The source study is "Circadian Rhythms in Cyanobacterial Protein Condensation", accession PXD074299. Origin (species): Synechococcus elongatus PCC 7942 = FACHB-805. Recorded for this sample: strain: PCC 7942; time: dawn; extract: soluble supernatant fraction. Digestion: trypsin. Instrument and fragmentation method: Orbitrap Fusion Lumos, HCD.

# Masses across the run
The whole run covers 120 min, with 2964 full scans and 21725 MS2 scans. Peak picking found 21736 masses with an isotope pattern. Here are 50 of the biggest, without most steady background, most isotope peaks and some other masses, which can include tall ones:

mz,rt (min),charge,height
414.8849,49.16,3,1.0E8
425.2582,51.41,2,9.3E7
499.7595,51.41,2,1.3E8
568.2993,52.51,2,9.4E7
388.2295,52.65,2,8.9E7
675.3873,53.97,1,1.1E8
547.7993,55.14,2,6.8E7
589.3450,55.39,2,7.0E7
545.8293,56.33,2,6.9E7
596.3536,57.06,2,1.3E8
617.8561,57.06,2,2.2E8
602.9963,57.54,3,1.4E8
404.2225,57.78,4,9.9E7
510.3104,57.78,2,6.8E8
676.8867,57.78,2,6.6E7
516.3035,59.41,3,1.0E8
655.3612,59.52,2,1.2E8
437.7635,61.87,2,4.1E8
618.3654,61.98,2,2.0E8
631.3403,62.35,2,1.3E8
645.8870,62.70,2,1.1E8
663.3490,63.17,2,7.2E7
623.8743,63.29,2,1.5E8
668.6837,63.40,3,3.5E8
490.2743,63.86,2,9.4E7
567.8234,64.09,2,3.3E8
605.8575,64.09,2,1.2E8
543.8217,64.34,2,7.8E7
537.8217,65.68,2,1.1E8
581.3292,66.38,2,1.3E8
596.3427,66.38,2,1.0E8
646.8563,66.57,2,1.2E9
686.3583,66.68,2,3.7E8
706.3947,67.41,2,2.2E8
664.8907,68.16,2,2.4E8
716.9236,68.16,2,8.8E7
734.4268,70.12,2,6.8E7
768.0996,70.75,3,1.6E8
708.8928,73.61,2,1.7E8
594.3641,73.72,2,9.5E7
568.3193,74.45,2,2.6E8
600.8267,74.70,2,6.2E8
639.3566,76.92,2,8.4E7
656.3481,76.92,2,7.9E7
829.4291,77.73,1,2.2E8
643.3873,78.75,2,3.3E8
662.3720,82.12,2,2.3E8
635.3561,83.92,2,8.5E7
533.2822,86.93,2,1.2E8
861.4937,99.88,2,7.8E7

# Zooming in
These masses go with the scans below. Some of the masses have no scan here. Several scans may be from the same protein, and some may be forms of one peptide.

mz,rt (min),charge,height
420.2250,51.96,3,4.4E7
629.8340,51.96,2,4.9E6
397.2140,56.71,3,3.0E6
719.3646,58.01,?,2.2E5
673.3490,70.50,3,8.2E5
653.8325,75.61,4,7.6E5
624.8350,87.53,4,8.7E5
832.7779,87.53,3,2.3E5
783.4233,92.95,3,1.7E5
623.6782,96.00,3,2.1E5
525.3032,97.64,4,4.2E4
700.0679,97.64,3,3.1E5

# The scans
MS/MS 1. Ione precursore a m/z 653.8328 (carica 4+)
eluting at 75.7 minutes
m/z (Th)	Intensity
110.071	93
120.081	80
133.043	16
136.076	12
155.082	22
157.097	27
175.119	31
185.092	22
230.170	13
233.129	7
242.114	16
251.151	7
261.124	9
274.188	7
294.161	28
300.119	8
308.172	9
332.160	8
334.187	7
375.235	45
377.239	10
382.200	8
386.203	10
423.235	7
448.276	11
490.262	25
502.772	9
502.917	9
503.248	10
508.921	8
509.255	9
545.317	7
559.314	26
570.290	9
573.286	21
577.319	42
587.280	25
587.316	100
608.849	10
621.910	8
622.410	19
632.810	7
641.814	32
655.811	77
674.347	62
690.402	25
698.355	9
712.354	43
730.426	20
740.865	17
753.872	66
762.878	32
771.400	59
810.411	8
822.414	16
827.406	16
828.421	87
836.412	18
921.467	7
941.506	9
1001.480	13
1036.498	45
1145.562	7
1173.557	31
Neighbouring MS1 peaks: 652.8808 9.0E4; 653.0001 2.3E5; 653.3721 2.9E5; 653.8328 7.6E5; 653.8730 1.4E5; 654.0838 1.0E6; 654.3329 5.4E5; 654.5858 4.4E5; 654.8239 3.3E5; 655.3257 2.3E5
Best match: (tmt)-FAEIC(cam)ADHHLTFIGPSPDSIR - 0.99
Source protein: Biotin carboxylase (accC, Q54755)
Explained peaks: 175.119 [y1], 375.235 [y3], 490.262 [y4], 587.316 [y5], 294.161 [y5++], 674.347 [y6], 771.400 [y7], 386.203 [y7++], 828.421 [y8], 941.506 [y9], 377.239 [b1], 448.276 [b2], 577.319 [b3], 690.402 [b4], 921.467 [b6], 1036.498 [b7], 1173.557 [b8], 587.280 [b8++], 655.811 [b9++], 712.354 [b10++], 762.878 [b11++], 508.921 [b11+++], 836.412 [b12++], 570.290 [y5-NH3], 810.411 [y8-H2O], 753.872 [b11-H2O++], 827.406 [b12-H2O++], 1145.562 [a8], 155.082 [GP internal], 157.097 [PS-CO internal], 185.092 [PS internal], 242.114 [GPS internal], 251.151 [HL internal], 300.119 [SPD internal], 110.071 [imm(H)], 120.081 [imm(F)], 133.043 [imm(C(cam))], 230.170 [tag ion], 509.255 [b11+++ isotope]

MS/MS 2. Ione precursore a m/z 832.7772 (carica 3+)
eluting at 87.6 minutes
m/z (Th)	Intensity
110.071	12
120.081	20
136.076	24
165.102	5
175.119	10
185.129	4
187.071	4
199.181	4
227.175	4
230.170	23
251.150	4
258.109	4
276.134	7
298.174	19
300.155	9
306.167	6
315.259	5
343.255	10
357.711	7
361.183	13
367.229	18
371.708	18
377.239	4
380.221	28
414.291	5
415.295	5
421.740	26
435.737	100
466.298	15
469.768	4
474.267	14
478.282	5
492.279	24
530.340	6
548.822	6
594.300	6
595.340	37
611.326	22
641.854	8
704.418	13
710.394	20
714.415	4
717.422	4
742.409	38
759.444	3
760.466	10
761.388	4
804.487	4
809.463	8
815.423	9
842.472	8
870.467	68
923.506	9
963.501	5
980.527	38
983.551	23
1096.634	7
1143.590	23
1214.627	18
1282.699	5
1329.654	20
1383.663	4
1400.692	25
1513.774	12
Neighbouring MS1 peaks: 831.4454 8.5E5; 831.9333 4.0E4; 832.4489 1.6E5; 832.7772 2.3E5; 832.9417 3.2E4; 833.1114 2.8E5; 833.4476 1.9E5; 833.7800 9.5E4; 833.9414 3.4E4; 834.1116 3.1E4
Best match: (tmt)-HVEFQILADAYGNVVHLGER - 0.99
Source protein: Biotin carboxylase (accC, Q54755)
Explained peaks: 175.119 [y1], 361.183 [y3], 474.267 [y4], 611.326 [y5], 306.167 [y5++], 710.394 [y6], 809.463 [y7], 923.506 [y8], 980.527 [y9], 1143.590 [y10], 1214.627 [y11], 1329.654 [y12], 1400.692 [y13], 1513.774 [y14], 367.229 [b1], 466.298 [b2], 595.340 [b3], 298.174 [b3++], 742.409 [b4], 371.708 [b4++], 870.467 [b5], 435.737 [b5++], 983.551 [b6], 492.279 [b6++], 1096.634 [b7], 548.822 [b7++], 1282.699 [b9], 641.854 [b9++], 594.300 [y5-NH3], 963.501 [y9-NH3], 1383.663 [y13-NH3], 714.415 [a4], 842.472 [a5], 185.129 [LA internal], 187.071 [AD internal], 199.181 [IL-CO internal], 227.175 [IL internal], 251.150 [HL internal], 258.109 [ADA internal], 276.134 [FQ internal], 300.155 [LAD internal], 110.071 [imm(H)], 120.081 [imm(F)], 136.076 [imm(Y)], 230.170 [tag ion]

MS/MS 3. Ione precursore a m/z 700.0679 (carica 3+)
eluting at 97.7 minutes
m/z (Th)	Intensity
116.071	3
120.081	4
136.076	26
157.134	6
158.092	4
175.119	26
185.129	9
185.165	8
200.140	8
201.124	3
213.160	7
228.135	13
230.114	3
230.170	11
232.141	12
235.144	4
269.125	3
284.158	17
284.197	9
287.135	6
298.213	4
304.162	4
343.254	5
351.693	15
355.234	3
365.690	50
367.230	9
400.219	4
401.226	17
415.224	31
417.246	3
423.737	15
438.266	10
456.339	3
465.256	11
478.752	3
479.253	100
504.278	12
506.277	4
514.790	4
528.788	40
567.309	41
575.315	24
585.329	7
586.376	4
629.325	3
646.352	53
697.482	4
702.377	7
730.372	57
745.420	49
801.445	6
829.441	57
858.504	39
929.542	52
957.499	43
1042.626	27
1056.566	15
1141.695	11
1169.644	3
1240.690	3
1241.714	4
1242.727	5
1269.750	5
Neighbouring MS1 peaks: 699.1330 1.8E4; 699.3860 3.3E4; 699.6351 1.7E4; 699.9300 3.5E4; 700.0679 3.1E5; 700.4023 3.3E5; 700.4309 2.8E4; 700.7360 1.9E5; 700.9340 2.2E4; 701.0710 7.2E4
Best match: (tmt)-HAEYVQVLALVAASLER - 0.99
Source protein: Adenylosuccinate lyase (Synpcc7942_0315, Q31RH2)
Explained peaks: 175.119 [y1], 304.162 [y2], 417.246 [y3], 504.278 [y4], 575.315 [y5], 646.352 [y6], 745.420 [y7], 858.504 [y8], 929.542 [y9], 1042.626 [y10], 1141.695 [y11], 1269.750 [y12], 367.230 [b1], 438.266 [b2], 567.309 [b3], 284.158 [b3++], 730.372 [b4], 365.690 [b4++], 829.441 [b5], 415.224 [b5++], 957.499 [b6], 479.253 [b6++], 1056.566 [b7], 528.788 [b7++], 1169.644 [b8], 585.329 [b8++], 1240.690 [b9], 158.092 [y1-NH3], 287.135 [y2-NH3], 400.219 [y3-NH3], 629.325 [y6-NH3], 702.377 [a4], 801.445 [a5], 157.134 [LA-CO internal], 185.129 [LA internal], 185.165 [VL-CO internal], 200.140 [VQ-CO internal], 201.124 [SL internal], 213.160 [VL internal], 228.135 [VQ internal], 230.114 [AAS internal], 284.197 [VLA internal], 298.213 [LAL internal], 355.234 [ALVA internal], 136.076 [imm(Y)], 230.170 [tag ion]

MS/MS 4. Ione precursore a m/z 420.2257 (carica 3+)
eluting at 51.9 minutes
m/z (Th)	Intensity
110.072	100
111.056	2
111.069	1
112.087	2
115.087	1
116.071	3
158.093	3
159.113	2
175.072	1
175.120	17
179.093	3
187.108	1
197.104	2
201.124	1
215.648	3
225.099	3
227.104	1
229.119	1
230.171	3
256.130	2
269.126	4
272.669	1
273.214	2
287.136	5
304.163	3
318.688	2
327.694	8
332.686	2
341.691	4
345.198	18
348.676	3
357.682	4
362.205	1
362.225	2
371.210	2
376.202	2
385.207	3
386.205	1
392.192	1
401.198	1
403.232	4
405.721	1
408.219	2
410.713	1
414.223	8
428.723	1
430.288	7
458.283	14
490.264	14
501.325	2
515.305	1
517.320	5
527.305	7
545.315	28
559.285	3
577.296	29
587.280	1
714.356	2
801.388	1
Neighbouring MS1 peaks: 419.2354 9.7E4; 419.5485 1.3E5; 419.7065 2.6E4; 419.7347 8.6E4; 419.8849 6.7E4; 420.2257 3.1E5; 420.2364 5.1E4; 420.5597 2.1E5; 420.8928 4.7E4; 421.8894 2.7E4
Best match: (tmt)-DISHSSVER - 0.99
Source protein: Adenylosuccinate lyase (Synpcc7942_0315, Q31RH2)
Explained peaks: 175.120 [y1], 304.163 [y2], 403.232 [y3], 490.264 [y4], 577.296 [y5], 714.356 [y6], 357.682 [y6++], 801.388 [y7], 401.198 [y7++], 345.198 [b1], 458.283 [b2], 545.315 [b3], 341.691 [b4++], 385.207 [b5++], 428.723 [b6++], 158.093 [y1-NH3], 287.136 [y2-NH3], 386.205 [y3-NH3], 559.285 [y5-H2O], 348.676 [y6-H2O++], 392.192 [y7-H2O++], 527.305 [b3-H2O], 332.686 [b4-H2O++], 376.202 [b5-H2O++], 430.288 [a2], 517.320 [a3], 414.223 [precursor-H2O+++], 159.113 [SV-CO internal], 175.072 [SS internal], 187.108 [SV internal], 197.104 [SH-CO internal], 201.124 [IS internal], 225.099 [SH internal], 229.119 [VE internal], 110.072 [imm(H)], 112.087 [imm(R-NH3)], 230.171 [tag ion]

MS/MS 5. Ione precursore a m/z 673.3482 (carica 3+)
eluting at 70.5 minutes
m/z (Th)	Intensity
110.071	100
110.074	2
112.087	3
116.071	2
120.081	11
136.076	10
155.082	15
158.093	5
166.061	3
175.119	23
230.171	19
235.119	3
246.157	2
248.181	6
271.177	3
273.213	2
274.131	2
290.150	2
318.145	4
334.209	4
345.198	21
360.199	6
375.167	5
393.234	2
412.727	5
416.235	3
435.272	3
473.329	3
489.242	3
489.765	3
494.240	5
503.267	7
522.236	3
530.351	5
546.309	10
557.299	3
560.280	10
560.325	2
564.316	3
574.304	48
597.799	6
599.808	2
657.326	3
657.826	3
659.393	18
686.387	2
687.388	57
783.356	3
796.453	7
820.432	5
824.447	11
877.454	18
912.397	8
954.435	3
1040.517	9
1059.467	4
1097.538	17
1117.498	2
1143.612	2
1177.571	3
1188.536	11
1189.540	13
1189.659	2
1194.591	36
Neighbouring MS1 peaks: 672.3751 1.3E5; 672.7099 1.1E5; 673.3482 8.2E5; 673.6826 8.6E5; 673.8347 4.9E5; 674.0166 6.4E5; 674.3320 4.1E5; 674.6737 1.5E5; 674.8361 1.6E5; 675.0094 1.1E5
Best match: (tmt)-N(deam)ASAIHPGYGFLAENAR - 0.99
Source protein: Biotin carboxylase (accC, Q54755)
Explained peaks: 175.119 [y1], 246.157 [y2], 360.199 [y3], 489.242 [y4], 560.280 [y5], 820.432 [y7], 877.454 [y8], 1040.517 [y9], 1097.538 [y10], 1194.591 [y11], 597.799 [y11++], 345.198 [b1], 416.235 [b2], 503.267 [b3], 574.304 [b4], 687.388 [b5], 824.447 [b6], 412.727 [b6++], 489.765 [b8++], 599.808 [b10++], 158.093 [y1-NH3], 1177.571 [y11-NH3], 657.326 [y12-H2O++], 546.309 [a4], 659.393 [a5], 796.453 [a6], 155.082 [PG internal], 235.119 [HP internal], 318.145 [PGY internal], 375.167 [PGYG internal], 522.236 [PGYGF internal], 110.071 [imm(H)], 112.087 [imm(R-NH3)], 120.081 [imm(F)], 136.076 [imm(Y)], 230.171 [tag ion], 657.826 [y12-H2O++ isotope]

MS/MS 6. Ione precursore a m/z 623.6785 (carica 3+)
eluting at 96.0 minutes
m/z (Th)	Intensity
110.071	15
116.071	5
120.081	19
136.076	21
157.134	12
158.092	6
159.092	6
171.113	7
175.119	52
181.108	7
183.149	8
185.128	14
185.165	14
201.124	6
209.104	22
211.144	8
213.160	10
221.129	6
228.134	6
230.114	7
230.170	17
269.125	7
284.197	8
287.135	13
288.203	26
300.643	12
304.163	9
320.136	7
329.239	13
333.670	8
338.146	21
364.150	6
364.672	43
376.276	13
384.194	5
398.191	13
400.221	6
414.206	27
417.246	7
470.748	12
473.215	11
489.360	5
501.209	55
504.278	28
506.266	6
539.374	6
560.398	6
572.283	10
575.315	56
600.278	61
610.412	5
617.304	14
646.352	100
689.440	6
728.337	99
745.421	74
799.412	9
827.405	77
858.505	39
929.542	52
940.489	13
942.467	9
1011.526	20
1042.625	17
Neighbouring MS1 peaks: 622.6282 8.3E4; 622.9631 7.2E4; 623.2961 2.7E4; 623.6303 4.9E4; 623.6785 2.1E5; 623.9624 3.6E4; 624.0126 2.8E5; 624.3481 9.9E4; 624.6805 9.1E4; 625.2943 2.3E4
Compared with scan 3, this peptide measures about 229.17 Da lighter. Shared peaks include scan 3's y3, y4, y5, y6, y7, y8, y9 and y10. Shifted by that mass, divided by the ion's charge: scan 3's b2 to 209.104, b3 to 338.146, b4 to 501.209, b5 to 600.278, b5++ to 300.643.
Best match: HAEYVQVLALVAASLER - 0.99
Source protein: Adenylosuccinate lyase (Synpcc7942_0315, Q31RH2)
Explained peaks: 175.119 [y1], 304.163 [y2], 417.246 [y3], 504.278 [y4], 575.315 [y5], 646.352 [y6], 745.421 [y7], 858.505 [y8], 929.542 [y9], 1042.625 [y10], 209.104 [b2], 338.146 [b3], 501.209 [b4], 600.278 [b5], 300.643 [b5++], 728.337 [b6], 364.672 [b6++], 827.405 [b7], 414.206 [b7++], 940.489 [b8], 470.748 [b8++], 1011.526 [b9], 506.266 [b9++], 158.092 [y1-NH3], 287.135 [y2-NH3], 400.221 [y3-NH3], 320.136 [b3-H2O], 181.108 [a2], 473.215 [a4], 572.283 [a5], 799.412 [a7], 157.134 [LA-CO internal], 171.113 [VA internal], 185.128 [LA internal], 185.165 [VL-CO internal], 201.124 [SL internal], 213.160 [VL internal], 228.134 [VQ internal], 230.114 [AAS internal], 284.197 [VLA internal], 364.150 [AEY internal], 110.071 [imm(H)], 136.076 [imm(Y)]

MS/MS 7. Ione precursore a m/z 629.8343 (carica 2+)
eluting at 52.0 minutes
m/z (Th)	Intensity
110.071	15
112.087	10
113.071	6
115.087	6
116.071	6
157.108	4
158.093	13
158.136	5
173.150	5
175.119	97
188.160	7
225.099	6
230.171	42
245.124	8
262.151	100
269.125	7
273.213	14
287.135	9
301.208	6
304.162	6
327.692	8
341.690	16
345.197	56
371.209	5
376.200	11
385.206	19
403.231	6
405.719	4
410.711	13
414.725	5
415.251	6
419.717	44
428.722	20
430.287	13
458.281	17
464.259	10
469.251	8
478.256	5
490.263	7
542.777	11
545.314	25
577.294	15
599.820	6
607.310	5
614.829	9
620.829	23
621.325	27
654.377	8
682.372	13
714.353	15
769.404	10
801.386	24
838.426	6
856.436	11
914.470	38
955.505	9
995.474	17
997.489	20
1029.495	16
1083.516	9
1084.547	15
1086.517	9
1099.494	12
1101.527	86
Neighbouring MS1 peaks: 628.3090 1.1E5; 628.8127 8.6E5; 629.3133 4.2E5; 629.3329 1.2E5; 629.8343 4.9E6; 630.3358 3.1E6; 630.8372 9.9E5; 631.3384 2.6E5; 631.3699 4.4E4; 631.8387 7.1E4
Same neutral mass as scan 4, in a different charge state and at about the same time. The peaks in common include that scan's b6++, y1, y2, y3, y4, y5, y6 and y7.
Best match: (tmt)-DISHSSVER - 0.99
Source protein: Adenylosuccinate lyase (Synpcc7942_0315, Q31RH2)
Explained peaks: 175.119 [y1], 304.162 [y2], 403.231 [y3], 490.263 [y4], 577.294 [y5], 714.353 [y6], 801.386 [y7], 914.470 [y8], 345.197 [b1], 458.281 [b2], 545.314 [b3], 682.372 [b4], 341.690 [b4++], 769.404 [b5], 385.206 [b5++], 856.436 [b6], 428.722 [b6++], 955.505 [b7], 478.256 [b7++], 1084.547 [b8], 542.777 [b8++], 157.108 [y1-H2O], 158.093 [y1-NH3], 287.135 [y2-NH3], 376.200 [b5-H2O++], 838.426 [b6-H2O], 419.717 [b6-H2O++], 469.251 [b7-H2O++], 430.287 [a2], 654.377 [a4], 620.829 [precursor-H2O++], 621.325 [precursor-NH3++], 225.099 [SH internal], 110.071 [imm(H)], 112.087 [imm(R-NH3)], 230.171 [tag ion]

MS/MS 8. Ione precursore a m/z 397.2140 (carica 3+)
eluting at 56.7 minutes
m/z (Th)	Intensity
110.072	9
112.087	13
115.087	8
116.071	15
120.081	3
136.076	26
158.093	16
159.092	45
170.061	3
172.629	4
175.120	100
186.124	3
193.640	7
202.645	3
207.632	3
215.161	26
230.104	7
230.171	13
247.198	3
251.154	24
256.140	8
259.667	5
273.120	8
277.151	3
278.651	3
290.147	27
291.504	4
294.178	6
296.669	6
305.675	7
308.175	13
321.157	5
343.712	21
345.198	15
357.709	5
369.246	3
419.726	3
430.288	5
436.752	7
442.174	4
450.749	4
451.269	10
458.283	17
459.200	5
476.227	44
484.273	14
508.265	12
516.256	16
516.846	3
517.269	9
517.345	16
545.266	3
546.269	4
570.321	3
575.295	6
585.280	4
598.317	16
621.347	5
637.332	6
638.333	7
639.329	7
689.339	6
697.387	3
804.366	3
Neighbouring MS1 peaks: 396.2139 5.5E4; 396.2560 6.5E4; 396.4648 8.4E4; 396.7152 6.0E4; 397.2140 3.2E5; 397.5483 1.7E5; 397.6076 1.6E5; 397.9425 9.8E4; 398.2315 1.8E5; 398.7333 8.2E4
Best match: (tmt)-RDNVWDR - 0.99
Source protein: Photosystem II protein D1 1 (psbA1, P04996)
Explained peaks: 175.120 [y1], 290.147 [y2], 476.227 [y3], 575.295 [y4], 689.339 [y5], 804.366 [y6], 193.640 [b1++], 251.154 [b2++], 308.175 [b3++], 357.709 [b4++], 450.749 [b5++], 508.265 [b6++], 158.093 [y1-NH3], 273.120 [y2-NH3], 459.200 [y3-NH3], 230.104 [y3-NH3++], 484.273 [b2-NH3], 598.317 [b3-NH3], 697.387 [b4-NH3], 112.087 [imm(R-NH3)], 159.092 [imm(W)], 230.171 [tag ion]

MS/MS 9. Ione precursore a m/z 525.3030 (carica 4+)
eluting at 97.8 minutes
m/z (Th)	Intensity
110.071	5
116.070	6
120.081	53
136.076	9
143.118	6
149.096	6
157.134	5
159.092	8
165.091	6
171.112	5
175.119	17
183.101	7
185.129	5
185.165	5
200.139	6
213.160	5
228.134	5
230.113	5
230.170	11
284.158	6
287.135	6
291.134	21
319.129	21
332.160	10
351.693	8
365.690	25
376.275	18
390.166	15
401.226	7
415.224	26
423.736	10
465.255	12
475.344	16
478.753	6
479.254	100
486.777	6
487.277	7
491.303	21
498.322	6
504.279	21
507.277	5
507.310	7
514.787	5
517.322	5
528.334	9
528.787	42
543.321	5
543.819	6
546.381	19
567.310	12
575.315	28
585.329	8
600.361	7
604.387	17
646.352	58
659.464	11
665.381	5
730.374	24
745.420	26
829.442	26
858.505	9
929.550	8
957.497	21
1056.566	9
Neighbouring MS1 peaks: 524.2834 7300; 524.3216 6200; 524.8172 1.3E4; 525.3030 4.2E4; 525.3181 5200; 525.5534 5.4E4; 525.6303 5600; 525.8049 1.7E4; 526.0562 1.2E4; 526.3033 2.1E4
Same neutral mass as scan 3, in a different charge state and at about the same time. The peaks in common include scan 3's b8++, y1, y4, y5, y6, y7, y8 and y9.
Best match: (tmt)-HAEYVQVLALVAASLER - 0.99
Source protein: Adenylosuccinate lyase (Synpcc7942_0315, Q31RH2)
Explained peaks: 175.119 [y1], 504.279 [y4], 575.315 [y5], 646.352 [y6], 745.420 [y7], 858.505 [y8], 929.550 [y9], 567.310 [b3], 284.158 [b3++], 730.374 [b4], 365.690 [b4++], 829.442 [b5], 415.224 [b5++], 957.497 [b6], 479.254 [b6++], 1056.566 [b7], 528.787 [b7++], 585.329 [b8++], 287.135 [y2-NH3], 143.118 [VA-CO internal], 157.134 [LA-CO internal], 171.112 [VA internal], 185.129 [LA internal], 185.165 [VL-CO internal], 200.139 [VQ-CO internal], 213.160 [VL internal], 228.134 [VQ internal], 230.113 [AAS internal], 110.071 [imm(H)], 136.076 [imm(Y)], 230.170 [tag ion]

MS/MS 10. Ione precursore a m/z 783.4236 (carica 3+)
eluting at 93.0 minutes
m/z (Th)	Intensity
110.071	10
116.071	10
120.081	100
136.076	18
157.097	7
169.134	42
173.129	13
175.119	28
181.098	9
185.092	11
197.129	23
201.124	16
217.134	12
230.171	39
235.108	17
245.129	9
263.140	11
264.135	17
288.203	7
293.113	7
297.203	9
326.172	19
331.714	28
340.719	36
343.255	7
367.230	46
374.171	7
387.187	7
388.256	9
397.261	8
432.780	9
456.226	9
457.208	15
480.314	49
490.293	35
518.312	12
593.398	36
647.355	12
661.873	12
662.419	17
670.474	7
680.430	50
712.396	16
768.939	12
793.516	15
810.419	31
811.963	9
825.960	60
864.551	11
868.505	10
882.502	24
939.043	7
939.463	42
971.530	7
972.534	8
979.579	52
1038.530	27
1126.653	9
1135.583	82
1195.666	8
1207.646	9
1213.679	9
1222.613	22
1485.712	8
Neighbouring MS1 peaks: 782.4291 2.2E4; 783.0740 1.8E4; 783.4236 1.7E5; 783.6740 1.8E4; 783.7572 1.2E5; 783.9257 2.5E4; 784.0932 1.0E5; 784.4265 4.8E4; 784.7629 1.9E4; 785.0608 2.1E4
Best match: (tmt)-HILSLADFSPVEYEMVLR - 0.99
Source protein: Aspartate carbamoyltransferase catalytic subunit (pyrB, Q31QG7)
Explained peaks: 175.119 [y1], 288.203 [y2], 518.312 [y4], 647.355 [y5], 810.419 [y6], 939.463 [y7], 1038.530 [y8], 1135.583 [y9], 1222.613 [y10], 367.230 [b1], 480.314 [b2], 593.398 [b3], 297.203 [b3++], 680.430 [b4], 340.719 [b4++], 793.516 [b5], 397.261 [b5++], 864.551 [b6], 432.780 [b6++], 979.579 [b7], 490.293 [b7++], 1126.653 [b8], 1213.679 [b9], 662.419 [b4-H2O], 331.714 [b4-H2O++], 388.256 [b5-H2O++], 1195.666 [b9-H2O], 157.097 [SP-CO internal], 169.134 [PV-CO internal], 173.129 [LS-CO internal], 185.092 [SP internal], 197.129 [PV internal], 201.124 [LS internal], 235.108 [FS internal], 293.113 [EY internal], 326.172 [PVE internal], 387.187 [SLAD internal], 110.071 [imm(H)], 120.081 [imm(F)], 136.076 [imm(Y)], 230.171 [tag ion]

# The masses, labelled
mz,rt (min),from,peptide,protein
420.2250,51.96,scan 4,(tmt)-DISHSSVER,Adenylosuccinate lyase (Q31RH2)
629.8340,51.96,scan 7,(tmt)-DISHSSVER,Adenylosuccinate lyase (Q31RH2)
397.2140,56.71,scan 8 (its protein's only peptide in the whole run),(tmt)-RDNVWDR,psbA1 (rests on one peptide)
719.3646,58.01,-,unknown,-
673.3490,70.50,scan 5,(tmt)-N(deam)ASAIHPGYGFLAENAR,accC
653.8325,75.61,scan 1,(tmt)-FAEIC(cam)ADHHLTFIGPSPDSIR,accC
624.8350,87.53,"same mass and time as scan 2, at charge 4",(tmt)-HVEFQILADAYGNVVHLGER,accC
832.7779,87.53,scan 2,(tmt)-HVEFQILADAYGNVVHLGER,accC
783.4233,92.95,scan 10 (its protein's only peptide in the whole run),(tmt)-HILSLADFSPVEYEMVLR,pyrB (rests on one peptide)
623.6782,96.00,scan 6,HAEYVQVLALVAASLER,Adenylosuccinate lyase (Q31RH2)
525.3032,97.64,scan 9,(tmt)-HAEYVQVLALVAASLER,Adenylosuccinate lyase (Q31RH2)
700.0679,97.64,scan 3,(tmt)-HAEYVQVLALVAASLER,Adenylosuccinate lyase (Q31RH2)

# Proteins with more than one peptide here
- Scans 1, 2 and 5: 3 peptides of Biotin carboxylase (accC, Q54755). These scans cover residues 75-112 and 209-228 of its 453 residues.
- Scans 3, 4, 6, 7 and 9: 2 peptides of Adenylosuccinate lyase (Synpcc7942_0315, Q31RH2). These scans cover residues 219-235 and 302-310 of its 431 residues.